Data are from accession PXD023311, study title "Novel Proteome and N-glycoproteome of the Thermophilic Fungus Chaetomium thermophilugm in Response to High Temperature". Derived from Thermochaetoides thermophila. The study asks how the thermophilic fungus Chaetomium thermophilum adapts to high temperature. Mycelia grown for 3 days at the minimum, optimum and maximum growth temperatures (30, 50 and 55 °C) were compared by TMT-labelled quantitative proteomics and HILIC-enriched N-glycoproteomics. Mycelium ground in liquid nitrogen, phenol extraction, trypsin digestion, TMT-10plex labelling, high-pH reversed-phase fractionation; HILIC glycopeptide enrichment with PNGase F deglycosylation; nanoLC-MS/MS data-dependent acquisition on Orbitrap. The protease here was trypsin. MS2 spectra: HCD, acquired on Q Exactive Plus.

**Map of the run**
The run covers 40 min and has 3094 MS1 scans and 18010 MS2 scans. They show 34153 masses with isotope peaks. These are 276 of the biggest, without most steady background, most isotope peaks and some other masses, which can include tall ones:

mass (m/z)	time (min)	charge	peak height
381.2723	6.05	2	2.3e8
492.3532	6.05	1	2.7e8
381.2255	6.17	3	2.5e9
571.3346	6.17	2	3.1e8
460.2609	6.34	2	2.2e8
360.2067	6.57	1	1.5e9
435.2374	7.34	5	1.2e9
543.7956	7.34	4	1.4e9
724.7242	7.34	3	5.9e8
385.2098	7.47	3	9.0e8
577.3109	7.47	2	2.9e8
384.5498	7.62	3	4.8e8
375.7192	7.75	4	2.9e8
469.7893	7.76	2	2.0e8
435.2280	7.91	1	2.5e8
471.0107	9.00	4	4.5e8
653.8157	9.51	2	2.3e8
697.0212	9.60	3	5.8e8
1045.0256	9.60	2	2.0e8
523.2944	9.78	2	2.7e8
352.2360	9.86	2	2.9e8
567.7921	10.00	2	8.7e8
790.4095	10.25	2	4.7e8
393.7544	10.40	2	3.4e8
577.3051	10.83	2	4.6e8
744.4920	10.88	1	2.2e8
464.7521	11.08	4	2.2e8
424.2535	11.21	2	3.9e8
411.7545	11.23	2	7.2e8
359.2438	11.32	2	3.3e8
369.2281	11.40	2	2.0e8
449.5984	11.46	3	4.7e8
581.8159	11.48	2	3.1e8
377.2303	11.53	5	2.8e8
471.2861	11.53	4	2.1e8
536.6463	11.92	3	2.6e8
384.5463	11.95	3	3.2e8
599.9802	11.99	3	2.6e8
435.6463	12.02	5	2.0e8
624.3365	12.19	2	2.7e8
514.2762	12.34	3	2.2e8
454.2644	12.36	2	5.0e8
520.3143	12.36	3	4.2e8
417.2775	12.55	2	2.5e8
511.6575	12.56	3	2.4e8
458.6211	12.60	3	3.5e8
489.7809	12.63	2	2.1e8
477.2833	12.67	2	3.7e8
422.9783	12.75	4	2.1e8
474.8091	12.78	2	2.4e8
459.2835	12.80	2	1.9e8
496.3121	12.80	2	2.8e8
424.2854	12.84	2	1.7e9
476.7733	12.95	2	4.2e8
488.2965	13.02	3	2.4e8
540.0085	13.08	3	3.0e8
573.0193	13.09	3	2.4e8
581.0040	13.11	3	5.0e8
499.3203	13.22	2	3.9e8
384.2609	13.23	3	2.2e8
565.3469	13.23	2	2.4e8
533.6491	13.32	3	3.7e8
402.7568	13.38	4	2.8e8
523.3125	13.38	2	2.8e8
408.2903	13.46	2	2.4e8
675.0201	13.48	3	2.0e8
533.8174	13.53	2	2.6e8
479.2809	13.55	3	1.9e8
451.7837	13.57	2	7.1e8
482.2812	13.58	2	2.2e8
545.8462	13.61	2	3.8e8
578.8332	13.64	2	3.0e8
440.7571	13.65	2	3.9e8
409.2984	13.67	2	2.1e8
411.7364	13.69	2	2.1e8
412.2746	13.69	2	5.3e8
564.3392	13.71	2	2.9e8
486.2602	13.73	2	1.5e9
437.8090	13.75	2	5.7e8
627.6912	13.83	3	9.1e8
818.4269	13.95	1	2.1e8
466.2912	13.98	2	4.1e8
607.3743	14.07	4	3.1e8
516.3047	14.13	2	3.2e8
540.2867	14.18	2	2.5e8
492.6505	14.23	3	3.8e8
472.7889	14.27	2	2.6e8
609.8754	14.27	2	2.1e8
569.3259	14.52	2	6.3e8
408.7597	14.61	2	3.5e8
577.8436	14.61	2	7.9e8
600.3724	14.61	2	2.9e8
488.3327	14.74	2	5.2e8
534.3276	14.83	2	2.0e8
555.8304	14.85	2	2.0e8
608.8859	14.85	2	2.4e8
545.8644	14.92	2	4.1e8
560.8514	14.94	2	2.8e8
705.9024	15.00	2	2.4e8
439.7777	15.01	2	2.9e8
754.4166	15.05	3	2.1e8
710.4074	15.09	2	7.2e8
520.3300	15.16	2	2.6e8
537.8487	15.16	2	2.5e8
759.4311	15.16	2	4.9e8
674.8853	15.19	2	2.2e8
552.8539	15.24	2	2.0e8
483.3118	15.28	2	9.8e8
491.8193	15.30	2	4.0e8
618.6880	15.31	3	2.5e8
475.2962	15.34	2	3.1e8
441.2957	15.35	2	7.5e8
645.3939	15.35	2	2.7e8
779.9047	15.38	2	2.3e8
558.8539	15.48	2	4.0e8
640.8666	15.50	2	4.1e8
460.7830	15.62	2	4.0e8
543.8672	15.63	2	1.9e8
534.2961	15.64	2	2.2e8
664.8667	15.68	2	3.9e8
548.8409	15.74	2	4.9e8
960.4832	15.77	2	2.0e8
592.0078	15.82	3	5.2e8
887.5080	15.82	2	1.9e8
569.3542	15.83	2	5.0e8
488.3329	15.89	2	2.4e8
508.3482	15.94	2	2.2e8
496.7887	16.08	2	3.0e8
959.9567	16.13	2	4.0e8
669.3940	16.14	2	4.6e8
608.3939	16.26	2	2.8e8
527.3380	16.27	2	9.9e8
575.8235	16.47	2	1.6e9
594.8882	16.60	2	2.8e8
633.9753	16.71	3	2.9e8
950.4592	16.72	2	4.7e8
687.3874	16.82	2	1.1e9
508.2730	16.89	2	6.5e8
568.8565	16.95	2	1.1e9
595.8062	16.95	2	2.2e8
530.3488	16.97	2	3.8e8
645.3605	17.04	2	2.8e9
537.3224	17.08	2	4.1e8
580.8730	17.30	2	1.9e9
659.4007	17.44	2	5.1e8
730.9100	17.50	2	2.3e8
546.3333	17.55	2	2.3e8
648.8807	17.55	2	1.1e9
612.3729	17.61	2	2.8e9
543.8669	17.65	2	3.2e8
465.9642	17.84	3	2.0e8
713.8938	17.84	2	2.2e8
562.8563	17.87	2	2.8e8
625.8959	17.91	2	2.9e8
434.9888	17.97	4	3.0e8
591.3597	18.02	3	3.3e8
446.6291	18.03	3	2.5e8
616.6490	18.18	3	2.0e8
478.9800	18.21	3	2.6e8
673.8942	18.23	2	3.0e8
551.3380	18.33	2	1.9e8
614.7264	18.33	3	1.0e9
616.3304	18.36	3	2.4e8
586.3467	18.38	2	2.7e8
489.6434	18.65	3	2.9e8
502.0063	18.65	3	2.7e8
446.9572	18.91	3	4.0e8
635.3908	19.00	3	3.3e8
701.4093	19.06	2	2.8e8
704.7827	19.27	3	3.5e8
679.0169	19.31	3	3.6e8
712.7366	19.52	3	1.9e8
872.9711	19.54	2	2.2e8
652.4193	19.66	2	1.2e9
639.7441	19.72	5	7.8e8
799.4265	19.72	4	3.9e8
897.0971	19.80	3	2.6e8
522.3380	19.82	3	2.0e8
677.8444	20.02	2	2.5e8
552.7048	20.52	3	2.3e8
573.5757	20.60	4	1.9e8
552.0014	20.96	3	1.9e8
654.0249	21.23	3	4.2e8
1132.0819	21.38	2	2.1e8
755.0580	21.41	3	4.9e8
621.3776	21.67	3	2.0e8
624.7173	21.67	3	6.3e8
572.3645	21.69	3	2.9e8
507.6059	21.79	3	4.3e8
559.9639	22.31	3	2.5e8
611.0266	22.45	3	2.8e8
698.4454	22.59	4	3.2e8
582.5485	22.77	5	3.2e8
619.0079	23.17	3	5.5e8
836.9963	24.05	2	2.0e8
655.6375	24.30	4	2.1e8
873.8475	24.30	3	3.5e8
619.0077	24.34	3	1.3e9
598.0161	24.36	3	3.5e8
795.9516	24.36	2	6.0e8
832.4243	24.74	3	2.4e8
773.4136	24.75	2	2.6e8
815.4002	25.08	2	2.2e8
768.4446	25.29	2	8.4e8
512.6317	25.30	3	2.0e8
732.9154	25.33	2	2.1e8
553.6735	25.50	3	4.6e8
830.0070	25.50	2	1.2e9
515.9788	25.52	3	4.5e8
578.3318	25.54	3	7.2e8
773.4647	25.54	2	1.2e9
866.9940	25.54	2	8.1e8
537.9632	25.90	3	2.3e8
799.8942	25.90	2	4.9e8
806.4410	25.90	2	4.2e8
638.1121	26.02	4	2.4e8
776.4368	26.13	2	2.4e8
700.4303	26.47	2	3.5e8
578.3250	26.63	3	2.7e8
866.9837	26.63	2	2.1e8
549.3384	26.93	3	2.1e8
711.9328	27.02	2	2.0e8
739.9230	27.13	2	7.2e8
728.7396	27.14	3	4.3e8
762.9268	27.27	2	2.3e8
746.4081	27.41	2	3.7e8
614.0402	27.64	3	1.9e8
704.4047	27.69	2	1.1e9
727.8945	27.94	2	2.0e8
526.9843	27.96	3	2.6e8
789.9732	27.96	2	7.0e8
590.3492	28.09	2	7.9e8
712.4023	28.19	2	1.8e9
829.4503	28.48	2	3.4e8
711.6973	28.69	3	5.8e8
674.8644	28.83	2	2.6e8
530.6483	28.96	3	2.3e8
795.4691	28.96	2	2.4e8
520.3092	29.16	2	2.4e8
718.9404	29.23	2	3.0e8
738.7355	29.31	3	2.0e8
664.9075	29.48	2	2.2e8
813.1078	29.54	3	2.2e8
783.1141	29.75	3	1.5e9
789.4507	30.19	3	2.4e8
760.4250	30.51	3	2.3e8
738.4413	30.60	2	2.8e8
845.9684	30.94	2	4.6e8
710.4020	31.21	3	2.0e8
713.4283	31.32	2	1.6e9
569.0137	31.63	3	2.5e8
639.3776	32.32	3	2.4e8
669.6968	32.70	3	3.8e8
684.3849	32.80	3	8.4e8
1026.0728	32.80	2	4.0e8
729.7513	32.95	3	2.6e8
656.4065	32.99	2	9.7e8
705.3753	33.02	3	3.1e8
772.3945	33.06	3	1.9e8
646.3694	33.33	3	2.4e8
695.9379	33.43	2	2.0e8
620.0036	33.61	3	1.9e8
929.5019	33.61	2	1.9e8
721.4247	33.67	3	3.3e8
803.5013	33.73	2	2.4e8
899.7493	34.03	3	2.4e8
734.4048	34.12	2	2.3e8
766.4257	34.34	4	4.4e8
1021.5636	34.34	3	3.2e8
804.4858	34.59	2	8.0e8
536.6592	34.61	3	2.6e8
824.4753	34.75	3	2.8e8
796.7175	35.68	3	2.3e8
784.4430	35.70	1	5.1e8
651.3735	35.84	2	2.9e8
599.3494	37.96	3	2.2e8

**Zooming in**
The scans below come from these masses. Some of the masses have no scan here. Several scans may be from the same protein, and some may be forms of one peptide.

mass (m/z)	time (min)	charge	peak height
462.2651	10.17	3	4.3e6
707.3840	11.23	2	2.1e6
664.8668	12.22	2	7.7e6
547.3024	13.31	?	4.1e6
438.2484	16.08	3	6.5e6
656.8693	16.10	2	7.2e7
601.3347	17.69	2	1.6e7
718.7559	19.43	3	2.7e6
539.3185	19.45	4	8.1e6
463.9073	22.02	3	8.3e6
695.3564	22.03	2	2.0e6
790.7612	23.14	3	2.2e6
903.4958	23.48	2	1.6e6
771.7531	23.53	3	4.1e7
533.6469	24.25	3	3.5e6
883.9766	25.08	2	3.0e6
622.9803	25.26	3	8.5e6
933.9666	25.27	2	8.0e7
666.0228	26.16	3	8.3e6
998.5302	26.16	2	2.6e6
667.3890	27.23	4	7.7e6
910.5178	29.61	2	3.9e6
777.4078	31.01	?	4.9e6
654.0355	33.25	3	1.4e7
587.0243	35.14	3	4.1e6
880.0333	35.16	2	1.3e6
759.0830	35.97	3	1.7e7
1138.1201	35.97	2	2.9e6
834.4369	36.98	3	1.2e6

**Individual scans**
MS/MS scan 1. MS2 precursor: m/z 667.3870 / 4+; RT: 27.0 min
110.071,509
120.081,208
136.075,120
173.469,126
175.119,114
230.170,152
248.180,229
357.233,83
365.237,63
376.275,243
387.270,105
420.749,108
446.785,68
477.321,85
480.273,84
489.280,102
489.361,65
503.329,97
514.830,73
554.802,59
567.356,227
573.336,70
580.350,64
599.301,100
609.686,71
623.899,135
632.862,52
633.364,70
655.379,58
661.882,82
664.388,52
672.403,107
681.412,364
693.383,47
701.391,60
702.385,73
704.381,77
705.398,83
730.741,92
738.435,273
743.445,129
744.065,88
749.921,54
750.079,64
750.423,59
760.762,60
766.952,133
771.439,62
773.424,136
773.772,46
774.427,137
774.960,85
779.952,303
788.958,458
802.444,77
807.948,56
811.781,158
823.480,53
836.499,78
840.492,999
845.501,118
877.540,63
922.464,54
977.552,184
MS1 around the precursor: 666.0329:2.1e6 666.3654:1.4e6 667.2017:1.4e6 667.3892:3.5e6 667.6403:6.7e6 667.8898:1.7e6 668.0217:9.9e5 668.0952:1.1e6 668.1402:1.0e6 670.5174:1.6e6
Best candidate: (tmt)-K(tmt)ASFIQLDNTIHPAVADLVR, confident
From: Pro-apoptotic serine protease NMA111 (CTHT_0039280, G0S3Y1, Chaetomium thermophilum)
Explained peaks: y1 at 175.119, y3 at 387.270, y5 at 573.336, y6 at 672.403, y7 at 743.445, y8 at 840.492, y8 2+ at 420.749, y9 at 977.552, y9 2+ at 489.280, b4 2+ at 446.785, b5 2+ at 503.329, b6 2+ at 567.356, b7 2+ at 623.899, b8 2+ at 681.412, b9 2+ at 738.435, b10 2+ at 788.958, b11 2+ at 845.501, b12 3+ at 609.686, b17 3+ at 760.762, y6-NH3 at 655.379, y9-H2O 2+ at 480.273, b10-H2O 2+ at 779.952, b11-H2O 2+ at 836.499, H immonium at 110.071, F immonium at 120.081, tag ion at 230.170

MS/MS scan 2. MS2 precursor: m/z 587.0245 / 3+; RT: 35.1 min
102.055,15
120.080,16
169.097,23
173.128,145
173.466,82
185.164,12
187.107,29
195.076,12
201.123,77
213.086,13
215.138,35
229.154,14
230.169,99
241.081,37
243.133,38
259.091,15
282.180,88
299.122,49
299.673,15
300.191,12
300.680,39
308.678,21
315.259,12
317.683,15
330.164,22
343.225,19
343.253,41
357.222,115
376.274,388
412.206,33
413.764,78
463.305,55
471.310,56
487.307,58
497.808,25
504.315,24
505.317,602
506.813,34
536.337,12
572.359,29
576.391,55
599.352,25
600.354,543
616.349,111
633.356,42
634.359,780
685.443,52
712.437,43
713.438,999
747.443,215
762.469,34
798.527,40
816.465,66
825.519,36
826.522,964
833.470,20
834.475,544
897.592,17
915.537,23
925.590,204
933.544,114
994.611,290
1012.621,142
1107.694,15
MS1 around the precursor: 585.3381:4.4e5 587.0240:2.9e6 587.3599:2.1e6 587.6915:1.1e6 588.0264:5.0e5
Best candidate: (tmt)-IQELLVSLEEK(tmt), confident
From: Chromatin modification-related protein (CTHT_0006750, G0RYH9, Chaetomium thermophilum)
Explained peaks: y1 at 376.274, y2 at 505.317, y3 at 634.359, y3 2+ at 317.683, y4 at 747.443, y5 at 834.475, y6 at 933.544, b1 at 343.253, b2 at 471.310, b3 at 600.354, b4 at 713.438, b5 at 826.522, b6 at 925.590, b7 at 1012.621, y2-H2O at 487.307, y3-H2O at 616.349, y3-H2O 2+ at 308.678, y5-H2O at 816.465, y6-H2O at 915.537, b7-H2O at 994.611, b8-H2O at 1107.694, a1 at 315.259, a3 at 572.359, a4 at 685.443, a5 at 798.527, a6 at 897.592, internal-VS-H2O at 169.097, internal-SL-CO at 173.128, internal-VS at 187.107, internal-SL at 201.123, internal-EL-CO at 215.138, internal-EE-H2O at 241.081, internal-EL at 243.133, internal-EE at 259.091, internal-LVS-H2O at 282.180, internal-LVS at 300.191, internal-SLE at 330.164, E immonium at 102.055, tag ion at 230.169

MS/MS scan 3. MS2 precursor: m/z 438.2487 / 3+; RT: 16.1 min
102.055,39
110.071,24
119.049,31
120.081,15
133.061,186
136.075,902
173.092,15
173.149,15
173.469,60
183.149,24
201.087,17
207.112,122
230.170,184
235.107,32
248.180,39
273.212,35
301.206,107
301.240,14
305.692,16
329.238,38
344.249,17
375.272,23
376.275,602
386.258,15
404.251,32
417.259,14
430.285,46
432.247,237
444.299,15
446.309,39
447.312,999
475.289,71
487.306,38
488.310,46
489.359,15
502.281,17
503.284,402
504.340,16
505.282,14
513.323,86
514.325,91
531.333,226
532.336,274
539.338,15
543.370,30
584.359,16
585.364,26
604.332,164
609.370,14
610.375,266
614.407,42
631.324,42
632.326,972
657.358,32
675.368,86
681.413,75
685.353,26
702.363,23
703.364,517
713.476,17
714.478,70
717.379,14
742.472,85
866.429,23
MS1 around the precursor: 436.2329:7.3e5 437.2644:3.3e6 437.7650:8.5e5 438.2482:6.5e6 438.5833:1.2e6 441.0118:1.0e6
Best candidate: (tmt)-AMAEAYAK(tmt), confident
From: Band 7 domain-containing protein (CTHT_0019930, G0S372, Chaetomium thermophilum)
Explained peaks: y1 at 376.275, y2 at 447.312, y3 at 610.375, y3 2+ at 305.692, y4 at 681.413, b1 at 301.206, b2 at 432.247, b3 at 503.284, b4 at 632.326, b5 at 703.364, b6 at 866.429, y2-NH3 at 430.285, b5-H2O at 685.353, a1 at 273.212, a2 at 404.251, a3 at 475.289, a4 at 604.332, a5 at 675.368, internal-AE-CO at 173.092, internal-AE at 201.087, internal-AY-CO at 207.112, internal-AY at 235.107, E immonium at 102.055, Y immonium at 136.075, tag ion at 230.170

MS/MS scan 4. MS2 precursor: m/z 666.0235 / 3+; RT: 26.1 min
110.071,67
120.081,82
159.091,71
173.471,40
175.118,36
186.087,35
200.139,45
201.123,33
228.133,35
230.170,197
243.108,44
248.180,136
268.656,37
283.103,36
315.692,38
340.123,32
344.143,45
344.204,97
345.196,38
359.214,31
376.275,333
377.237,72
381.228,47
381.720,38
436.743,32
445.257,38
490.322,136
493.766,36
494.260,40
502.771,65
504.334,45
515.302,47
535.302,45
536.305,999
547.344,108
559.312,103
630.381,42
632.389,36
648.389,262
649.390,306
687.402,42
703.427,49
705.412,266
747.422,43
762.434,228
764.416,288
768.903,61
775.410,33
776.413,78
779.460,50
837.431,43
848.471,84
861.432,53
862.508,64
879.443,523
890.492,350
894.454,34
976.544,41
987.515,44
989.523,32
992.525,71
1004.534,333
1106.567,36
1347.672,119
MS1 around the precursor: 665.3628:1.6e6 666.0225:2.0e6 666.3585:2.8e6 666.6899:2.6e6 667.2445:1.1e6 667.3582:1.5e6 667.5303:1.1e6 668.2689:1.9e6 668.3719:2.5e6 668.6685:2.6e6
Best candidate: (tmt)-FLGTGGQNLDDIC(cam)K(tmt), confident
From: DNA-directed DNA polymerase (CTHT_0061470, G0SFB6, Chaetomium thermophilum)
Explained peaks: y1 at 376.275, y2 at 536.305, y2 2+ at 268.656, y3 at 649.390, y4 at 764.416, y5 at 879.443, y6 at 992.525, y7 at 1106.567, b1 at 377.237, b2 at 490.322, b3 at 547.344, b4 at 648.389, b5 at 705.412, b6 at 762.434, b7 at 890.492, b8 at 1004.534, b11 at 1347.672, y5-H2O at 861.432, b4-H2O at 630.381, b5-H2O at 687.402, b8-NH3 at 987.515, a8 at 976.544, internal-GQ at 186.087, internal-NL-CO at 200.139, internal-NL at 228.133, internal-QN at 243.108, internal-LDD at 344.143, F immonium at 120.081, tag ion at 230.170

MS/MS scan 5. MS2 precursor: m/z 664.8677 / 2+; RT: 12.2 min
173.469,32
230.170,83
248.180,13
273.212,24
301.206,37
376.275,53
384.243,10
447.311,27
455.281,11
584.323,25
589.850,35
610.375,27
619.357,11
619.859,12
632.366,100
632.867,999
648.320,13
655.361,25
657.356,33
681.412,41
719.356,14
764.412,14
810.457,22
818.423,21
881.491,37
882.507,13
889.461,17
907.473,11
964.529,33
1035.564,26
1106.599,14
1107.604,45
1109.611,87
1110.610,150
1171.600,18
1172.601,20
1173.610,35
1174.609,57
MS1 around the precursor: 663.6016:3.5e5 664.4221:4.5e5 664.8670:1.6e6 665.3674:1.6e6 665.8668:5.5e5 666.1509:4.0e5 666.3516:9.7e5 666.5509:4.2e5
Against scan 3, this peptide measures about 16.00 Da heavier. Shared peaks include that scan's b1, y1, y2, y3 and y4. Moved by the same mass: that scan's b4 to 648.320, b5 to 719.356.
Best candidate: (tmt)-AM(ox)AEAYAK(tmt), fairly confident
From: Band 7 domain-containing protein (CTHT_0019930, G0S372, Chaetomium thermophilum)
Explained peaks: y1 at 376.275, y2 at 447.311, y3 at 610.375, y4 at 681.412, y5 at 810.457, y6 at 881.491, b1 at 301.206, b4 at 648.320, b5 at 719.356, y7-CH4SO at 964.529, b2-CH4SO at 384.243, b3-CH4SO at 455.281, b4-CH4SO at 584.323, b5-CH4SO at 655.361, b6-CH4SO at 818.423, b7-CH4SO at 889.461, a1 at 273.212, precursor-CH4SO 2+ at 632.867, tag ion at 230.170

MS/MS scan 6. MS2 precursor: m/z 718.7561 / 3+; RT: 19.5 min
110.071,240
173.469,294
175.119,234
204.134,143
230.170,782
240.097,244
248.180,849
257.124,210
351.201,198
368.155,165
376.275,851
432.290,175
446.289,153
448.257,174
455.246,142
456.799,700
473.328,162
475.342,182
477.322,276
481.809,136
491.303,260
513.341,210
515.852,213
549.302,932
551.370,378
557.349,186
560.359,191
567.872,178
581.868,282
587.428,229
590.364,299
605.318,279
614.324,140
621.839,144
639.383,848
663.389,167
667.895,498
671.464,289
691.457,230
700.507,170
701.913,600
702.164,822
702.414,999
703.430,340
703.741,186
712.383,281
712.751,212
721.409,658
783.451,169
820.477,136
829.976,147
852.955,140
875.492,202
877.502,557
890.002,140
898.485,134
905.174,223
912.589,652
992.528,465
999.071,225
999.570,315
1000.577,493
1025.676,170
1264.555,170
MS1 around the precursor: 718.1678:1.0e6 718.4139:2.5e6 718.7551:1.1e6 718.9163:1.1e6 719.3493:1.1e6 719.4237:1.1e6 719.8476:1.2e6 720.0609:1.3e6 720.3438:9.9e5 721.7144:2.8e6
Best candidate: (tmt)-K(tmt)IPDIHDGVMVDK(tmt), confident
From: Transmembrane protein (CTHT_0012080, G0S123, Chaetomium thermophilum)
Explained peaks: y1 at 376.275, y2 at 491.303, y3 at 590.364, y4 at 721.409, y5 at 820.477, y6 at 877.502, y7 at 992.528, y9 2+ at 621.839, b1 at 587.428, b2 at 700.507, b4 at 912.589, b4 2+ at 456.799, b5 at 1025.676, b5 2+ at 513.341, b6 2+ at 581.868, b7 2+ at 639.383, b8 2+ at 667.895, b12 2+ at 890.002, precursor-H2O 3+ at 712.751, H immonium at 110.071, tag ion at 230.170

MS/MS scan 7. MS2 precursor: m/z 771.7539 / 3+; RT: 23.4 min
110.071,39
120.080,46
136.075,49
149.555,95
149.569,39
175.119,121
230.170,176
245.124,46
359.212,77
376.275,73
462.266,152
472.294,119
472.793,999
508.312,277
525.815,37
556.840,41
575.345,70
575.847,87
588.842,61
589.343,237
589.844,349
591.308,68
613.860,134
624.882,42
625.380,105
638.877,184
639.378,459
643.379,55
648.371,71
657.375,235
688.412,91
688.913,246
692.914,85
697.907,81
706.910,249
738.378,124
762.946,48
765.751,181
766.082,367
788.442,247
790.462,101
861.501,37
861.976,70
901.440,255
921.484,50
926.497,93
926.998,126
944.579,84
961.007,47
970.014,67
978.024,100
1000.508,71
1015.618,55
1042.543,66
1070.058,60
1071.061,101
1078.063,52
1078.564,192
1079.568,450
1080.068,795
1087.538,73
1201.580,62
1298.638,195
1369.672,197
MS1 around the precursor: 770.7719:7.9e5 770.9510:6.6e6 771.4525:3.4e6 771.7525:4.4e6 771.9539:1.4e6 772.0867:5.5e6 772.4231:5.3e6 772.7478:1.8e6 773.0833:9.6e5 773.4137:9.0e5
Best candidate: (tmt)-ELK(tmt)DAPNSVYFESLSR, confident
From: Band 7 domain-containing protein (CTHT_0019930, G0S372, Chaetomium thermophilum)
Explained peaks: y1 at 175.119, y4 at 462.266, y5 at 591.308, y6 at 738.378, y7 at 901.440, y8 at 1000.508, y9 at 1087.538, y10 at 1201.580, y11 at 1298.638, y12 at 1369.672, y14 2+ at 921.484, y15 2+ at 978.024, b1 at 359.212, b2 at 472.294, b4 at 944.579, b4 2+ at 472.793, b5 at 1015.618, b5 2+ at 508.312, b6 2+ at 556.840, b7 2+ at 613.860, b8 2+ at 657.375, b9 2+ at 706.910, b10 2+ at 788.442, b11 2+ at 861.976, b12 2+ at 926.497, b13 2+ at 970.014, y2-NH3 at 245.124, b8-H2O 2+ at 648.371, b9-H2O 2+ at 697.907, b13-H2O 2+ at 961.007, precursor-H2O 3+ at 765.751, precursor-NH3 3+ at 766.082, F immonium at 120.080, Y immonium at 136.075, tag ion at 230.170, b12 2+ isotope at 926.998

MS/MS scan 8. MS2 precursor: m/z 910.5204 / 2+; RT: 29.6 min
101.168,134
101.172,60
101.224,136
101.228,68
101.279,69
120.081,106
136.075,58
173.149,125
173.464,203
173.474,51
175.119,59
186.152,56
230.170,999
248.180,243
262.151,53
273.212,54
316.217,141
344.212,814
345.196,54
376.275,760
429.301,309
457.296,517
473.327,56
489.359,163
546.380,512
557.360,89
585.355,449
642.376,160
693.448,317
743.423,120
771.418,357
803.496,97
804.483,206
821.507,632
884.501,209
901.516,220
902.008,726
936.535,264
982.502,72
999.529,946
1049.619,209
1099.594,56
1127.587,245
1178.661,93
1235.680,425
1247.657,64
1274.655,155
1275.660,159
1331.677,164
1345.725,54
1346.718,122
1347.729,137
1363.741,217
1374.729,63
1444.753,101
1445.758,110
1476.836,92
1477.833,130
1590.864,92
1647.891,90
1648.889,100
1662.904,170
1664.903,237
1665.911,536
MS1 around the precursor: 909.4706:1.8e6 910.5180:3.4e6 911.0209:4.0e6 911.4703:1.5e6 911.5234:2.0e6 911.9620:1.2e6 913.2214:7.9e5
Best candidate: (tmt)-NIQGELDQFGLK(tmt), confident
From: Band 7 domain-containing protein (CTHT_0019930, G0S372, Chaetomium thermophilum)
Explained peaks: y1 at 376.275, y2 at 489.359, y3 at 546.380, y4 at 693.448, y5 at 821.507, y6 at 936.535, y7 at 1049.619, y8 at 1178.661, y9 at 1235.680, y10 at 1363.741, y11 at 1476.836, b1 at 344.212, b2 at 457.296, b3 at 585.355, b4 at 642.376, b5 at 771.418, b6 at 884.501, b7 at 999.529, b8 at 1127.587, b9 at 1274.655, b10 at 1331.677, b11 at 1444.753, y5-NH3 at 804.483, y10-H2O at 1345.725, y10-NH3 at 1346.718, b7-NH3 at 982.502, a1 at 316.217, a2 at 429.301, a3 at 557.360, a5 at 743.423, a8 at 1099.594, precursor-H2O 2+ at 901.516, precursor-NH3 2+ at 902.008, F immonium at 120.081, tag ion at 230.170, b9 isotope at 1275.660, y10-NH3 isotope at 1347.729, b11 isotope at 1445.758, y11 isotope at 1477.833

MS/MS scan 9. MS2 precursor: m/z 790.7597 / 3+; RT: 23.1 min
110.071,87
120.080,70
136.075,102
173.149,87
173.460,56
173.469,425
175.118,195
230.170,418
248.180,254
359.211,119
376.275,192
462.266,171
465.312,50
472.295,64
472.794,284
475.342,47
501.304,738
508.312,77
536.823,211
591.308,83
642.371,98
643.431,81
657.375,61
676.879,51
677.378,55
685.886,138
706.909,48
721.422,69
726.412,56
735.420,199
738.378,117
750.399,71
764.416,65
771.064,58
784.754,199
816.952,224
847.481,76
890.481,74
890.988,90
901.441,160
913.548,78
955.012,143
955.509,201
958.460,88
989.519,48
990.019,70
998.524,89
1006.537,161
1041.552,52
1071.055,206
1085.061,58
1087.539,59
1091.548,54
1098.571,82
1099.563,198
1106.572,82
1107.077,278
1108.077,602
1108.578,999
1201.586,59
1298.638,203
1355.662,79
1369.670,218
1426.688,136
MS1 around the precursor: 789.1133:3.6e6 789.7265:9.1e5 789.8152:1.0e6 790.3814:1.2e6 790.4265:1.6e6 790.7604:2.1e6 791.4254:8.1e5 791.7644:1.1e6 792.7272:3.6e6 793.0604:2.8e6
Relative to scan 7, this peptide measures about 57.02 Da heavier. Recurring here: that scan's y4, y5, y6, y7, y9, y10, y11 and y12. Shifted by that mass, divided by the ion's charge: that scan's b4 2+ to 501.304, b5 2+ to 536.823, b7 2+ to 642.371, b8 2+ to 685.886, b9 2+ to 735.420.
Best candidate: (tmt)-ELK(tmt)D(cam)APNSVYFESLSR, leaning
From: Band 7 domain-containing protein (CTHT_0019930, G0S372, Chaetomium thermophilum), if the peptide is right
Explained peaks: y1 at 175.118, y4 at 462.266, y5 at 591.308, y6 at 738.378, y7 at 901.441, y9 at 1087.539, y10 at 1201.586, y11 at 1298.638, y12 at 1369.670, y15 2+ at 1006.537, b1 at 359.211, b2 at 472.295, b4 2+ at 501.304, b5 2+ at 536.823, b7 2+ at 642.371, b8 2+ at 685.886, b9 2+ at 735.420, b10 2+ at 816.952, b11 2+ at 890.481, b12 2+ at 955.012, b13 2+ at 998.524, b15 2+ at 1098.571, b8-H2O 2+ at 676.879, b8-NH3 2+ at 677.378, b9-H2O 2+ at 726.412, b13-H2O 2+ at 989.519, precursor-H2O 3+ at 784.754, F immonium at 120.080, Y immonium at 136.075, tag ion at 230.170, b11 2+ isotope at 890.988, b12 2+ isotope at 955.509, b13-H2O 2+ isotope at 990.019

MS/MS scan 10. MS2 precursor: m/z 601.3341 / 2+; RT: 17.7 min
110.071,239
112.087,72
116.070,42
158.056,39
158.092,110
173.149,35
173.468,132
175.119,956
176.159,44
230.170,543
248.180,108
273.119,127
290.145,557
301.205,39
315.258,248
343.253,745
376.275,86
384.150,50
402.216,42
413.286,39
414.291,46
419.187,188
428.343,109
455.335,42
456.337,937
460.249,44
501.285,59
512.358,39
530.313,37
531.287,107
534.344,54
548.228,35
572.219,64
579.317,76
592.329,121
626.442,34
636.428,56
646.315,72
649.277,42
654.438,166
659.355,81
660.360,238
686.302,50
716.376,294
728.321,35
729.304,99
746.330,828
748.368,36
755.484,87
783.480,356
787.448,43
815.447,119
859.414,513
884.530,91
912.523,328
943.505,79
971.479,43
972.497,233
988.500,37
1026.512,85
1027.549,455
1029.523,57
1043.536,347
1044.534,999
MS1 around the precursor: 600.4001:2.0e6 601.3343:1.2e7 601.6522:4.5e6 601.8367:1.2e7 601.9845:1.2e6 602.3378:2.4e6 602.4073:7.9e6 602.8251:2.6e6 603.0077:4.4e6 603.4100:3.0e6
Best candidate: (tmt)-LLPTEEDR, confident
From: Guanine nucleotide exchange factor synembryn-like protein (CTHT_0058870, G0SCZ0, Chaetomium thermophilum)
Explained peaks: y1 at 175.119, y2 at 290.145, y3 at 419.187, y4 at 548.228, y5 at 649.277, y6 at 746.330, y7 at 859.414, b1 at 343.253, b2 at 456.337, b4 at 654.438, b5 at 783.480, b6 at 912.523, b7 at 1027.549, y1-NH3 at 158.092, y2-NH3 at 273.119, y6-H2O at 728.321, y6-NH3 at 729.304, b4-H2O at 636.428, a1 at 315.258, a2 at 428.343, a4 at 626.442, a5 at 755.484, a6 at 884.530, precursor-H2O 2+ at 592.329, internal-PTEED at 572.219, R-NH3 immonium at 112.087, tag ion at 230.170

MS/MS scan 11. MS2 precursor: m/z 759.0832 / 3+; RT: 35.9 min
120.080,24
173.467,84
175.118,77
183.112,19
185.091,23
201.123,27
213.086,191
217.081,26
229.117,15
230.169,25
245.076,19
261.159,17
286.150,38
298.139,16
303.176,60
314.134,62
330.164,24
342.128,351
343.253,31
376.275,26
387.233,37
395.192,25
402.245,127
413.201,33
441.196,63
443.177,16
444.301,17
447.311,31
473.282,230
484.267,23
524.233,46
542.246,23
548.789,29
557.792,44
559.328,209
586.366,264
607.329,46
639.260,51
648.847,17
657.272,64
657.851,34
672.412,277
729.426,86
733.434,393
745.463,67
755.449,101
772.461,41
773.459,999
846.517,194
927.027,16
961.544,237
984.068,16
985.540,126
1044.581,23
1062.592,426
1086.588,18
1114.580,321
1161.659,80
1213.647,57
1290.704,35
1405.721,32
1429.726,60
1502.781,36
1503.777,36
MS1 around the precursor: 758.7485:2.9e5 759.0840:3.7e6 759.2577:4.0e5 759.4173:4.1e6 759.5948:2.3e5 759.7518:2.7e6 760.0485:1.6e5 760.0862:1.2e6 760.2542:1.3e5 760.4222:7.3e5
Best candidate: (tmt)-LTDLTPDEVTDLFLAVQR, confident
From: Bis(5'-adenosyl)-triphosphatase (CTHT_0032930, G0S5H0, Chaetomium thermophilum)
Explained peaks: y1 at 175.118, y2 at 303.176, y3 at 402.245, y4 at 473.282, y5 at 586.366, y6 at 733.434, y7 at 846.517, y8 at 961.544, y9 at 1062.592, y10 at 1161.659, y11 at 1290.704, y12 at 1405.721, y13 at 1502.781, b1 at 343.253, b2 at 444.301, b3 at 559.328, b4 at 672.412, b5 at 773.459, b7 at 985.540, b8 at 1114.580, b9 at 1213.647, b11 at 1429.726, y2-NH3 at 286.150, y9-H2O at 1044.581, b5-H2O at 755.449, a5 at 745.463, a8 at 1086.588, internal-VT-H2O at 183.112, internal-PD-CO at 185.091, internal-VT at 201.123, internal-PD at 213.086, internal-TD at 217.081, internal-DL at 229.117, internal-DE at 245.076, internal-LF at 261.159, internal-TPD at 314.134, internal-TDL at 330.164, internal-PDE at 342.128, internal-PDEV at 441.196, internal-TPDE at 443.177, internal-PDEVT at 542.246, internal-PDEVTD at 657.272, F immonium at 120.080, tag ion at 230.169, y13 isotope at 1503.777

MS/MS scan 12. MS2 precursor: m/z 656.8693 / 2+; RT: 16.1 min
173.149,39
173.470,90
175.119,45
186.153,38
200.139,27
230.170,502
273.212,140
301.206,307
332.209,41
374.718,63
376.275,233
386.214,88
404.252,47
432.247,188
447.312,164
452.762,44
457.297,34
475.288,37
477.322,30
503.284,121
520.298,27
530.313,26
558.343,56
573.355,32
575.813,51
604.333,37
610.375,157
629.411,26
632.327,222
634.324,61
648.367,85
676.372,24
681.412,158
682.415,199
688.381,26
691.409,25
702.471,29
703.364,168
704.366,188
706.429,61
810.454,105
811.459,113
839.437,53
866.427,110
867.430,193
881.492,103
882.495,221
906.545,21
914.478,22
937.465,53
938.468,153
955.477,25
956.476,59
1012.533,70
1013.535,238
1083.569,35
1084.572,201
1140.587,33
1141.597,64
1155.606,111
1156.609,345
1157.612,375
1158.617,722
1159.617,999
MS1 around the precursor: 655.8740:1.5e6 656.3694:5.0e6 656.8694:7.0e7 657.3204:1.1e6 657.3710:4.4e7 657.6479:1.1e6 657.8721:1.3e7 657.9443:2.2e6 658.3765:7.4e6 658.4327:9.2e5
Same neutral mass as scan 3, in a different charge state and at about the same time. Shared peaks include that scan's b3, b4, b5, b6, y1, y2, y3 and y4.
Best candidate: (tmt)-AMAEAYAK(tmt), confident
From: Band 7 domain-containing protein (CTHT_0019930, G0S372, Chaetomium thermophilum)
Explained peaks: y1 at 376.275, y2 at 447.312, y3 at 610.375, y4 at 681.412, y5 at 810.454, y6 at 881.492, y7 at 1012.533, b1 at 301.206, b2 at 432.247, b3 at 503.284, b4 at 632.327, b5 at 703.364, b6 at 866.427, b7 at 937.465, a1 at 273.212, a2 at 404.252, a3 at 475.288, a4 at 604.333, tag ion at 230.170

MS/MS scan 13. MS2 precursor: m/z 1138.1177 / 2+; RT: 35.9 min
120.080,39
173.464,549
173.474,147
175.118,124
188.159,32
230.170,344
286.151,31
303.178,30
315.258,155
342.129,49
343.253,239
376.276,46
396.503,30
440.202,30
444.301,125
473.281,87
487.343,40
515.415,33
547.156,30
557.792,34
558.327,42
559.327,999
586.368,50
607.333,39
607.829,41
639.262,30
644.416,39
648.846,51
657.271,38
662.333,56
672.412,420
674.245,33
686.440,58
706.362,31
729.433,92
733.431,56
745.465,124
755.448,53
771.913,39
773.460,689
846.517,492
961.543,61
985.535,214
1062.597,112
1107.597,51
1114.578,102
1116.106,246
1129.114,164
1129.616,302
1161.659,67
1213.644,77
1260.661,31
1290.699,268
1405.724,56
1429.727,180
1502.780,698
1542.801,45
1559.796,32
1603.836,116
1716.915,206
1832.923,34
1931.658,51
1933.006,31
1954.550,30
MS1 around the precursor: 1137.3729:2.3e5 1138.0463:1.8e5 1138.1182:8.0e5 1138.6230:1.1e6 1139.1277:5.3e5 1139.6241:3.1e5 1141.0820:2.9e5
The same neutral mass as scan 11, at another charge and at about the same time. The peaks in common include that scan's y6, y7, y8, y9, y10, y11, y12 and y13.
Best candidate: (tmt)-LTDLTPDEVTDLFLAVQR, confident
From: Bis(5'-adenosyl)-triphosphatase (CTHT_0032930, G0S5H0, Chaetomium thermophilum)
Explained peaks: y1 at 175.118, y2 at 303.178, y4 at 473.281, y5 at 586.368, y6 at 733.431, y7 at 846.517, y8 at 961.543, y9 at 1062.597, y10 at 1161.659, y11 at 1290.699, y12 at 1405.724, y13 at 1502.780, y14 at 1603.836, y15 at 1716.915, y17 at 1933.006, b1 at 343.253, b2 at 444.301, b3 at 559.327, b4 at 672.412, b5 at 773.460, b7 at 985.535, b8 at 1114.578, b9 at 1213.644, b11 at 1429.727, b12 at 1542.801, y2-NH3 at 286.151, b5-H2O at 755.448, a1 at 315.258, a4 at 644.416, a5 at 745.465, precursor-H2O 2+ at 1129.114, precursor-NH3 2+ at 1129.616, internal-PDE at 342.129, internal-PDEVTD at 657.271, F immonium at 120.080, tag ion at 230.170

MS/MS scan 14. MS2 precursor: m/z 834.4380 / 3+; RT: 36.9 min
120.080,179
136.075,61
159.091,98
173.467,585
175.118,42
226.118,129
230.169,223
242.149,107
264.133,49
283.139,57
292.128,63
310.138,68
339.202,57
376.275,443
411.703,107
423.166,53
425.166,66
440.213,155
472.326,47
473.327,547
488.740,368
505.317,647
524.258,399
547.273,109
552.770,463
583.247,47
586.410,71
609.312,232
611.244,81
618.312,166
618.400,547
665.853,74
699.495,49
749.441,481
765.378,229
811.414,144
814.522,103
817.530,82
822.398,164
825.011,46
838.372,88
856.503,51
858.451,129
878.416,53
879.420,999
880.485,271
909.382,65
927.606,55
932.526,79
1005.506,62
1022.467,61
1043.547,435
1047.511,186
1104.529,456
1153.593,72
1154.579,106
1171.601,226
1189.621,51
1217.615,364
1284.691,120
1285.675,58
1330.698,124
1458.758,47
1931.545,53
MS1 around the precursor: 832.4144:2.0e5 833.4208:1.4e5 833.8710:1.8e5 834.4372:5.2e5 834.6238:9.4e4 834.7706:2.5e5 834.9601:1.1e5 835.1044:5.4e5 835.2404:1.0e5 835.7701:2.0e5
Best candidate: (tmt)-MADAFGGPAGLLQYMMIEK(tmt), confident
From: Band 7 domain-containing protein (CTHT_0019930, G0S372, Chaetomium thermophilum)
Explained peaks: y1 at 376.275, y2 at 505.317, y3 at 618.400, y4 at 749.441, y5 at 880.485, y6 at 1043.547, y7 at 1171.601, y8 at 1284.691, b3 at 547.273, b4 at 618.312, b5 at 765.378, b6 at 822.398, b7 at 879.420, b9 at 1047.511, b10 at 1104.529, b11 at 1217.615, b12 at 1330.698, b13 at 1458.758, y7-H2O at 1153.593, y7-NH3 at 1154.579, a11 at 1189.621, internal-GPA at 226.118, internal-LQ at 242.149, internal-QY-CO at 264.133, internal-GGPA at 283.139, internal-QY at 292.128, internal-PAGL at 339.202, internal-QYM at 423.166, F immonium at 120.080, Y immonium at 136.075, tag ion at 230.169

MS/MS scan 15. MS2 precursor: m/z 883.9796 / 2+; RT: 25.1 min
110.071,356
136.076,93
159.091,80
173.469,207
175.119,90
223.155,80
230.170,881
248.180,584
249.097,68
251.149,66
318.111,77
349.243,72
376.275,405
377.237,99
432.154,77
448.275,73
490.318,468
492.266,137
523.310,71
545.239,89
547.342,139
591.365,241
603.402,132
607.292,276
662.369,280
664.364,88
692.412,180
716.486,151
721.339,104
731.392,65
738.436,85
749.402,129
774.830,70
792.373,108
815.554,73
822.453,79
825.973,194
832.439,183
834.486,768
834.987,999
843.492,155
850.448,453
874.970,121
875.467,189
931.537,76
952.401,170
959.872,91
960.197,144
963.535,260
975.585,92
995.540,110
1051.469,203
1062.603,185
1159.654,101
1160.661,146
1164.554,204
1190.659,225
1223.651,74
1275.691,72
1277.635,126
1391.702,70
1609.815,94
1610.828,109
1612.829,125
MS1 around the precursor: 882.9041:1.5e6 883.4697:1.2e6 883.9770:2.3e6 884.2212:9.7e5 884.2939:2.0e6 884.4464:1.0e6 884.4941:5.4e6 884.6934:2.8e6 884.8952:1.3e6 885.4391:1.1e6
Best candidate: (tmt)-FDDNAC(cam)VLINK(tmt), confident
From: Large ribosomal subunit protein uL14m (CTHT_0021740, G0S3M0, Chaetomium thermophilum)
Explained peaks: y1 at 376.275, y2 at 490.318, y3 at 603.402, y4 at 716.486, y5 at 815.554, y6 at 975.585, y8 at 1160.661, y9 at 1275.691, b1 at 377.237, b2 at 492.266, b3 at 607.292, b4 at 721.339, b5 at 792.373, b6 at 952.401, b7 at 1051.469, b8 at 1164.554, b9 at 1277.635, a1 at 349.243, precursor-H2O 2+ at 874.970, precursor-NH3 2+ at 875.467, tag ion at 230.170

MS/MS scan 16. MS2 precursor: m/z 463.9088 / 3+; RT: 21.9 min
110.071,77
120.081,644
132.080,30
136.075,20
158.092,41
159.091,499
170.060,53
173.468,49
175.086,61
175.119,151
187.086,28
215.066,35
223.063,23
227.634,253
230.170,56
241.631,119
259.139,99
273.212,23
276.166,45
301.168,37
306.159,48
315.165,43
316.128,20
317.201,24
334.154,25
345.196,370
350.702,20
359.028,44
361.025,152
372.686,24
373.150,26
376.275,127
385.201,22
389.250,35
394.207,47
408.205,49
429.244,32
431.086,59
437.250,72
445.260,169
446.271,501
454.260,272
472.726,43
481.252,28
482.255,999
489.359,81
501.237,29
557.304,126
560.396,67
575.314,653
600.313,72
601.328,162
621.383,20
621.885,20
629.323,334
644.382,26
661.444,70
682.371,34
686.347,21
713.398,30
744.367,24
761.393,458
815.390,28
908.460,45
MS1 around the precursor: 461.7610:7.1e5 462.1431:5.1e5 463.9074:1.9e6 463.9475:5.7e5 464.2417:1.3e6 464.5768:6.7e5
Best candidate: (tmt)-DHFWEGLTR, confident
From: Trehalase (CTHT_0062430, G0SE50, Chaetomium thermophilum)
Explained peaks: y1 at 175.119, y2 at 276.166, y3 at 389.250, y4 at 446.271, y5 at 575.314, y6 at 761.393, y7 at 908.460, b1 at 345.196, b2 at 482.255, b2 2+ at 241.631, b3 at 629.323, b3 2+ at 315.165, b4 2+ at 408.205, b5 2+ at 472.726, b6 2+ at 501.237, y1-NH3 at 158.092, y2-NH3 at 259.139, y4-NH3 at 429.244, y5-H2O at 557.304, y6-NH3 at 744.367, y6-NH3 2+ at 372.686, b3-H2O 2+ at 306.159, a1 at 317.201, a2 at 454.260, a3 at 601.328, internal-WE at 316.128, internal-FW at 334.154, internal-WEG at 373.150, H immonium at 110.071, F immonium at 120.081, W immonium at 159.091, tag ion at 230.170

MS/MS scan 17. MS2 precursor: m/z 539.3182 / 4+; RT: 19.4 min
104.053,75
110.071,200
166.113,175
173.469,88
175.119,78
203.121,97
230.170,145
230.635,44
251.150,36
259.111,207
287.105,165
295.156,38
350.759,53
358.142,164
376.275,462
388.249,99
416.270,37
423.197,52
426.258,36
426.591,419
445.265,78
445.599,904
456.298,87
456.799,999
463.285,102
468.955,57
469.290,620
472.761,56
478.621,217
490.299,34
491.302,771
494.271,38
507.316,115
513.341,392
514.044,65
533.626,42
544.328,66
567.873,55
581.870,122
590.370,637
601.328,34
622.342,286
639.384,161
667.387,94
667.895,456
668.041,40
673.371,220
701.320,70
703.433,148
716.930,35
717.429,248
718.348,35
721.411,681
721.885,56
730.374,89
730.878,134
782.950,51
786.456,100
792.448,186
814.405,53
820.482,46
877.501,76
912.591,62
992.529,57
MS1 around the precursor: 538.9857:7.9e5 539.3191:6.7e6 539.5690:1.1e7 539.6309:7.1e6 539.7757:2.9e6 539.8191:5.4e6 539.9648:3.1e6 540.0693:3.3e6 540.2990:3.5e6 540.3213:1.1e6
Same neutral mass as scan 6, at another charge and at about the same time. Shared peaks include scan 6's b8 2+, y1, y2, y3, y4, y5, y6 and y7.
Best candidate: (tmt)-K(tmt)IPDIHDGVMVDK(tmt), confident
From: Transmembrane protein (CTHT_0012080, G0S123, Chaetomium thermophilum)
Explained peaks: y1 at 376.275, y2 at 491.302, y3 at 590.370, y4 at 721.411, y5 at 820.482, y6 at 877.501, y7 at 992.529, b2 2+ at 350.759, b4 at 912.591, b4 2+ at 456.799, b5 2+ at 513.341, b6 2+ at 581.870, b6 3+ at 388.249, b7 2+ at 639.384, b7 3+ at 426.591, b8 2+ at 667.895, b8 3+ at 445.599, b9 2+ at 717.429, b9 3+ at 478.621, b10 2+ at 782.950, internal-IH at 251.150, internal-IHDG at 423.197, M immonium at 104.053, H immonium at 110.071, tag ion at 230.170

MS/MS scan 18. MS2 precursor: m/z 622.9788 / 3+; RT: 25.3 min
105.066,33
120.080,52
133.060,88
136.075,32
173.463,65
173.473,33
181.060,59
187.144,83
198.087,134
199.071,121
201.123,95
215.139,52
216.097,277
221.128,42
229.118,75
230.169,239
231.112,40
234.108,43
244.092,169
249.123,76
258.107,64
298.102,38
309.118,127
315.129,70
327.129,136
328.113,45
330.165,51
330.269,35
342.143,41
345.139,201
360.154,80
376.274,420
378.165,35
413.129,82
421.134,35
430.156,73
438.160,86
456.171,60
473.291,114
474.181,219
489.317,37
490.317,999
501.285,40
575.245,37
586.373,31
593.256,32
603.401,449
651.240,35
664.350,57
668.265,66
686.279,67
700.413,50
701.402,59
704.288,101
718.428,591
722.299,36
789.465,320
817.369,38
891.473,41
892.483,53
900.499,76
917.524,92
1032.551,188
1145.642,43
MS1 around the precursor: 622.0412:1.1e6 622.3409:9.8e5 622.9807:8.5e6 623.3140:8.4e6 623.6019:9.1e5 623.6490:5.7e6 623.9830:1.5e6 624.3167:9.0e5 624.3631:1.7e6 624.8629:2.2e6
Best candidate: (ac)-SSQEFTIDQADLNK(tmt), confident
From: Mitochondrial import inner membrane translocase subunit (CTHT_0023640, G0S506, Chaetomium thermophilum)
Explained peaks: y1 at 376.274, y2 at 490.317, y3 at 603.401, y4 at 718.428, y5 at 789.465, y6 at 917.524, y7 at 1032.551, y8 at 1145.642, b3 at 345.139, b4 at 474.181, b6 at 722.299, y2-NH3 at 473.291, y3-NH3 at 586.373, y4-H2O at 700.413, y4-NH3 at 701.402, y6-NH3 at 900.499, b2-H2O at 199.071, b3-H2O at 327.129, b3-NH3 at 328.113, b4-H2O at 456.171, b6-H2O at 704.288, b7-H2O at 817.369, internal-TI-CO at 187.144, internal-SQ-H2O at 198.087, internal-ID-CO at 201.123, internal-TI at 215.139, internal-SQ at 216.097, internal-FT-CO at 221.128, internal-ID at 229.118, internal-FT-H2O at 231.112, internal-DQ at 244.092, internal-FT at 249.123, internal-QE at 258.107, internal-DQA at 315.129, internal-TID at 330.165, internal-EFT-H2O at 360.154, internal-EFT at 378.165, internal-DQAD at 430.156, F immonium at 120.080, tag ion at 230.169

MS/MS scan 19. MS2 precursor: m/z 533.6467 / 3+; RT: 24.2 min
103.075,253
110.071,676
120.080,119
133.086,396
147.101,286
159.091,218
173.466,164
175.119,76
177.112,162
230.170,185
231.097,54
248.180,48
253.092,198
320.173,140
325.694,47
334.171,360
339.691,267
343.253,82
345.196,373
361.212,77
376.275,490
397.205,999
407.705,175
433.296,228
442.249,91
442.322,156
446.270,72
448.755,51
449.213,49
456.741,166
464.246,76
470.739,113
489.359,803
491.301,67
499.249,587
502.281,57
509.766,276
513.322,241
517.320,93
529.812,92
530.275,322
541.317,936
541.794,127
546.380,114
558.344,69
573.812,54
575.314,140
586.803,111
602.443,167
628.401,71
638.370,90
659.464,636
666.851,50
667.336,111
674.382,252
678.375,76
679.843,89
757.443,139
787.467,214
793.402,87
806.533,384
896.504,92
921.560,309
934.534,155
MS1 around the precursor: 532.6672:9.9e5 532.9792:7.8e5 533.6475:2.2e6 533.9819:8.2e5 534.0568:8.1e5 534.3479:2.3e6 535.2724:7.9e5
Best candidate: (tmt)-DPVHDFGILK(tmt), confident
From: Pro-apoptotic serine protease NMA111 (CTHT_0039280, G0S3Y1, Chaetomium thermophilum)
Explained peaks: y1 at 376.275, y2 at 489.359, y3 at 602.443, y4 at 659.464, y5 at 806.533, y6 at 921.560, y7 2+ at 529.812, b1 at 345.196, b2 at 442.249, b3 at 541.317, b4 at 678.375, b4 2+ at 339.691, b5 at 793.402, b5 2+ at 397.205, b6 2+ at 470.739, b7 2+ at 499.249, a3 at 513.322, internal-HD at 253.092, internal-PVHD at 449.213, H immonium at 110.071, F immonium at 120.080, tag ion at 230.170

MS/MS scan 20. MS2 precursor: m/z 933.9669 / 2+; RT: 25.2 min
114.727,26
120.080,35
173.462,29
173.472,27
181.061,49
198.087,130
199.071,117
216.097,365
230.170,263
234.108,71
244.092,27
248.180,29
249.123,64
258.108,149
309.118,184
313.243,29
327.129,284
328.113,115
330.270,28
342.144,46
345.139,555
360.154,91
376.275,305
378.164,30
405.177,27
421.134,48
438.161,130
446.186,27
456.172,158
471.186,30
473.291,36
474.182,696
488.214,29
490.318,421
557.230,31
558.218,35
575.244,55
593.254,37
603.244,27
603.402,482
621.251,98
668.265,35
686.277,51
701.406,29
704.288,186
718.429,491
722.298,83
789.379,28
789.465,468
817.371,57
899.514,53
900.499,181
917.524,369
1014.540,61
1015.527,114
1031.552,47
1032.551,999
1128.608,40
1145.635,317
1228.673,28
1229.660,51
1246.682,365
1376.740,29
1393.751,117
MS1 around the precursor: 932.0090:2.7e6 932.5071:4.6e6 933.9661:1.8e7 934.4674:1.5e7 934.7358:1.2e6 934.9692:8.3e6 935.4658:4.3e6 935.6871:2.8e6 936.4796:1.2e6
Same neutral mass as scan 18, in a different charge state and at about the same time. Recurring here: scan 18's y1, y2, y3, y4, y5, y6, y7 and y8.
Best candidate: (ac)-SSQEFTIDQADLNK(tmt), confident
From: Mitochondrial import inner membrane translocase subunit (CTHT_0023640, G0S506, Chaetomium thermophilum)
Explained peaks: y1 at 376.275, y2 at 490.318, y3 at 603.402, y4 at 718.429, y5 at 789.465, y6 at 917.524, y7 at 1032.551, y8 at 1145.635, y9 at 1246.682, y10 at 1393.751, b3 at 345.139, b4 at 474.182, b5 at 621.251, b6 at 722.298, y2-NH3 at 473.291, y4-NH3 at 701.406, y6-H2O at 899.514, y6-NH3 at 900.499, y7-H2O at 1014.540, y7-NH3 at 1015.527, y8-NH3 at 1128.608, y9-H2O at 1228.673, y9-NH3 at 1229.660, b2-H2O at 199.071, b3-H2O at 327.129, b3-NH3 at 328.113, b4-H2O at 456.172, b5-H2O at 603.244, b6-H2O at 704.288, b7-H2O at 817.371, a4 at 446.186, a5 at 593.254, internal-SQ-H2O at 198.087, internal-SQ at 216.097, internal-DQ at 244.092, internal-FT at 249.123, internal-QE at 258.108, internal-EFT-H2O at 360.154, internal-EFT at 378.164, internal-QEF at 405.177, F immonium at 120.080, tag ion at 230.170

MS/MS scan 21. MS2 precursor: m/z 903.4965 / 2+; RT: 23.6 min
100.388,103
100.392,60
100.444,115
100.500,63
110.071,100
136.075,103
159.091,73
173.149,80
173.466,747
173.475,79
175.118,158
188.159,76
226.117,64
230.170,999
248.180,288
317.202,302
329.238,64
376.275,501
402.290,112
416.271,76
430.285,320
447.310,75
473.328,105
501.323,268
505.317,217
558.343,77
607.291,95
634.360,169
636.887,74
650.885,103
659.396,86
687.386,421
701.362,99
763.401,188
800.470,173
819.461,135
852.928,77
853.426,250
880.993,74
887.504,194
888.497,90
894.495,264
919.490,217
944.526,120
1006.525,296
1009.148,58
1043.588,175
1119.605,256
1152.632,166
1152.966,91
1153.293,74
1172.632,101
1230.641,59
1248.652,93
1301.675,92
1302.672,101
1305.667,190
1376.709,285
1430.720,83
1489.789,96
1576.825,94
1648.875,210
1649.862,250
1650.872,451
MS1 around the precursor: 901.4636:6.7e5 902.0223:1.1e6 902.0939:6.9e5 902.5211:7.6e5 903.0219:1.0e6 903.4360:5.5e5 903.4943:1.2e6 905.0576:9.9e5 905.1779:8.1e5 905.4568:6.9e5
Best candidate: (tmt)-SIAGELSGVEEEK(tmt), confident
From: CNH domain-containing protein (CTHT_0004950, G0RY05, Chaetomium thermophilum)
Explained peaks: y1 at 376.275, y2 at 505.317, y3 at 634.360, y4 at 763.401, y6 at 919.490, y7 at 1006.525, y8 at 1119.605, y9 at 1248.652, y10 at 1305.667, y11 at 1376.709, y12 at 1489.789, b1 at 317.202, b2 at 430.285, b3 at 501.323, b4 at 558.343, b5 at 687.386, b6 at 800.470, b7 at 887.504, b8 at 944.526, b9 at 1043.588, b10 at 1172.632, b11 at 1301.675, b12 at 1430.720, y9-H2O at 1230.641, a2 at 402.290, a3 at 473.328, precursor-H2O 2+ at 894.495, tag ion at 230.170, b11 isotope at 1302.672

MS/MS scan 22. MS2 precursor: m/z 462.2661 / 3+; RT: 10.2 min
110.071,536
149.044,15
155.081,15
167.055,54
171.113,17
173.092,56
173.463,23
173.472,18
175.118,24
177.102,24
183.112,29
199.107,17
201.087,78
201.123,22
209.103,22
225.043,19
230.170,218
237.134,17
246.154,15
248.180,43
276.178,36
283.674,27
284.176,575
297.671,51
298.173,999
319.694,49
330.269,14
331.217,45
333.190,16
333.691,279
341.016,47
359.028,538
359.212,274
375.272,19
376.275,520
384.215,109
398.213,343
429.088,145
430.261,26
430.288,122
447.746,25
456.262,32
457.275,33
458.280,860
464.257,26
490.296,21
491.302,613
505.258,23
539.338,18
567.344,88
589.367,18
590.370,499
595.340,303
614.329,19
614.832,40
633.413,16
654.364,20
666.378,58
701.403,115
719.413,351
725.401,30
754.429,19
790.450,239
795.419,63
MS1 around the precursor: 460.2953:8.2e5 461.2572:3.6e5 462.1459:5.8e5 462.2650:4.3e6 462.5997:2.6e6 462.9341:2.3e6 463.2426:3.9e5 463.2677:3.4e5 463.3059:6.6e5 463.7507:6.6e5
Best candidate: (tmt)-EVHAEVDK(tmt), confident
From: Dynein heavy chain, cytoplasmic (CTHT_0038920, G0S3U5, Chaetomium thermophilum)
Explained peaks: y1 at 376.275, y2 at 491.302, y2 2+ at 246.154, y3 at 590.370, y4 at 719.413, y5 at 790.450, y6 2+ at 464.257, b1 at 359.212, b2 at 458.280, b3 at 595.340, b3 2+ at 298.173, b4 at 666.378, b4 2+ at 333.691, b5 at 795.419, b5 2+ at 398.213, b6 2+ at 447.746, b7 2+ at 505.258, y4-H2O at 701.403, a1 at 331.217, a2 at 430.288, a3 at 567.344, precursor-H2O 3+ at 456.262, internal-AE-CO at 173.092, internal-AE at 201.087, internal-HA at 209.103, internal-VH at 237.134, H immonium at 110.071, tag ion at 230.170

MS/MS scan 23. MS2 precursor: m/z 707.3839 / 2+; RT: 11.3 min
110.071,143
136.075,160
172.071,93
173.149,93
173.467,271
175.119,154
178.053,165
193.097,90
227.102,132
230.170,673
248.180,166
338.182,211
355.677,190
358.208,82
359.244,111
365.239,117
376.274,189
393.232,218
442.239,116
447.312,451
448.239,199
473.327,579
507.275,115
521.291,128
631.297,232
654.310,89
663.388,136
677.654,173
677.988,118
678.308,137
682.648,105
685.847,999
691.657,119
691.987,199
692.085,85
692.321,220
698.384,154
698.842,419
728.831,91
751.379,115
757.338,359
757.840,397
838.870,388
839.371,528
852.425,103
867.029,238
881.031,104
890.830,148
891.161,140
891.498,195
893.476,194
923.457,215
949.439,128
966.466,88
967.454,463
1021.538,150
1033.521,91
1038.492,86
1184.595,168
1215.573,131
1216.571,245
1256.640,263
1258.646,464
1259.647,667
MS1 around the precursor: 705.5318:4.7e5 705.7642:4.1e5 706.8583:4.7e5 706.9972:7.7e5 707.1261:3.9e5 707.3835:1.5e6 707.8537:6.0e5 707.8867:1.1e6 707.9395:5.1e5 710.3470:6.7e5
Best candidate: (tmt)-YQTETDAK(tmt), confident
From: Band 7 domain-containing protein (CTHT_0019930, G0S372, Chaetomium thermophilum)
Explained peaks: y1 at 376.274, y2 at 447.312, y4 at 663.388, y6 at 893.476, y7 at 1021.538, b1 at 393.232, b2 at 521.291, b4 at 751.379, b5 at 852.425, b6 at 967.454, b7 at 1038.492, y1-NH3 at 359.244, b6-H2O at 949.439, a1 at 365.239, precursor-H2O 2+ at 698.384, Y immonium at 136.075, tag ion at 230.170

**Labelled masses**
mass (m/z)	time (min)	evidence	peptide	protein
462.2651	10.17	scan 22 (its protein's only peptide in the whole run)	(tmt)-EVHAEVDK(tmt)	Dynein heavy chain, cytoplasmic (G0S3U5) (rests on one peptide)
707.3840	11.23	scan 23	(tmt)-YQTETDAK(tmt)	Band 7 domain-containing protein (G0S372)
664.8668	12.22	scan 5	(tmt)-AM(ox)AEAYAK(tmt)	Band 7 domain-containing protein (G0S372)
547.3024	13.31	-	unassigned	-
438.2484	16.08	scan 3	(tmt)-AMAEAYAK(tmt)	Band 7 domain-containing protein (G0S372)
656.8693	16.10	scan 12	(tmt)-AMAEAYAK(tmt)	Band 7 domain-containing protein (G0S372)
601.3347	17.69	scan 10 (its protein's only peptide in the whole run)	(tmt)-LLPTEEDR	Guanine nucleotide exchange factor synembryn-like protein (G0SCZ0) (rests on one peptide)
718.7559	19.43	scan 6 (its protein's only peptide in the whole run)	(tmt)-K(tmt)IPDIHDGVMVDK(tmt)	Transmembrane protein (G0S123) (rests on one peptide)
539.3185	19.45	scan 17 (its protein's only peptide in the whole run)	(tmt)-K(tmt)IPDIHDGVMVDK(tmt)	Transmembrane protein (G0S123) (rests on one peptide)
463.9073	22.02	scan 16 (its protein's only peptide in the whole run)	(tmt)-DHFWEGLTR	Trehalase (G0SE50) (rests on one peptide)
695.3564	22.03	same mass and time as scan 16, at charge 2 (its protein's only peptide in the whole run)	(tmt)-DHFWEGLTR	Trehalase (G0SE50) (rests on one peptide)
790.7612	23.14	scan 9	(tmt)-ELK(tmt)D(cam)APNSVYFESLSR (uncertain)	Band 7 domain-containing protein (G0S372), if the peptide is right
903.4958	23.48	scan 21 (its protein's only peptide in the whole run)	(tmt)-SIAGELSGVEEEK(tmt)	CNH domain-containing protein (G0RY05) (rests on one peptide)
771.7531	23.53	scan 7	(tmt)-ELK(tmt)DAPNSVYFESLSR	Band 7 domain-containing protein (G0S372)
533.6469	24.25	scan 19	(tmt)-DPVHDFGILK(tmt)	Pro-apoptotic serine protease NMA111 (G0S3Y1)
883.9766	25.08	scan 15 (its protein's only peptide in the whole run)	(tmt)-FDDNAC(cam)VLINK(tmt)	Large ribosomal subunit protein uL14m (G0S3M0) (rests on one peptide)
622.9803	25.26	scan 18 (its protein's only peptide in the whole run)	(ac)-SSQEFTIDQADLNK(tmt)	Mitochondrial import inner membrane translocase subunit (G0S506) (rests on one peptide)
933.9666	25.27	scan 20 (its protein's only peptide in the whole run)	(ac)-SSQEFTIDQADLNK(tmt)	Mitochondrial import inner membrane translocase subunit (G0S506) (rests on one peptide)
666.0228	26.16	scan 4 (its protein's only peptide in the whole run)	(tmt)-FLGTGGQNLDDIC(cam)K(tmt)	DNA-directed DNA polymerase (G0SFB6) (rests on one peptide)
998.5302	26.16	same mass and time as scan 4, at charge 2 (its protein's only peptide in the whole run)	(tmt)-FLGTGGQNLDDIC(cam)K(tmt)	DNA-directed DNA polymerase (G0SFB6) (rests on one peptide)
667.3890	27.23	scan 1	(tmt)-K(tmt)ASFIQLDNTIHPAVADLVR	Pro-apoptotic serine protease NMA111 (G0S3Y1)
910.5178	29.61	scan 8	(tmt)-NIQGELDQFGLK(tmt)	Band 7 domain-containing protein (G0S372)
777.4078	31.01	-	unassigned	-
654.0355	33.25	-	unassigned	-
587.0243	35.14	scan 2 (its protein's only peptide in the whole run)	(tmt)-IQELLVSLEEK(tmt)	Chromatin modification-related protein (G0RYH9) (rests on one peptide)
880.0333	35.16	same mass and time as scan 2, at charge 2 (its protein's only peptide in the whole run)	(tmt)-IQELLVSLEEK(tmt)	Chromatin modification-related protein (G0RYH9) (rests on one peptide)
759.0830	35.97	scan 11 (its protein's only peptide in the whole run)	(tmt)-LTDLTPDEVTDLFLAVQR	Bis(5'-adenosyl)-triphosphatase (G0S5H0) (rests on one peptide)
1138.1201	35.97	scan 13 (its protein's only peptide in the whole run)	(tmt)-LTDLTPDEVTDLFLAVQR	Bis(5'-adenosyl)-triphosphatase (G0S5H0) (rests on one peptide)
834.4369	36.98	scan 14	(tmt)-MADAFGGPAGLLQYMMIEK(tmt)	Band 7 domain-containing protein (G0S372)

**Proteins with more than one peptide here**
- Scans 1 and 19: 2 peptides of Pro-apoptotic serine protease NMA111 (CTHT_0039280, G0S3Y1, Chaetomium thermophilum). These scans cover residues 154-163 and 535-554 of its 1033 residues.
- Scans 3, 5, 7, 8, 12, 14 and 23: 5 peptides of Band 7 domain-containing protein (CTHT_0019930, G0S372, Chaetomium thermophilum). These scans cover residues 175-186, 194-209, 394-401 and 460-486 of its 582 residues. Scan 9 may belong here too.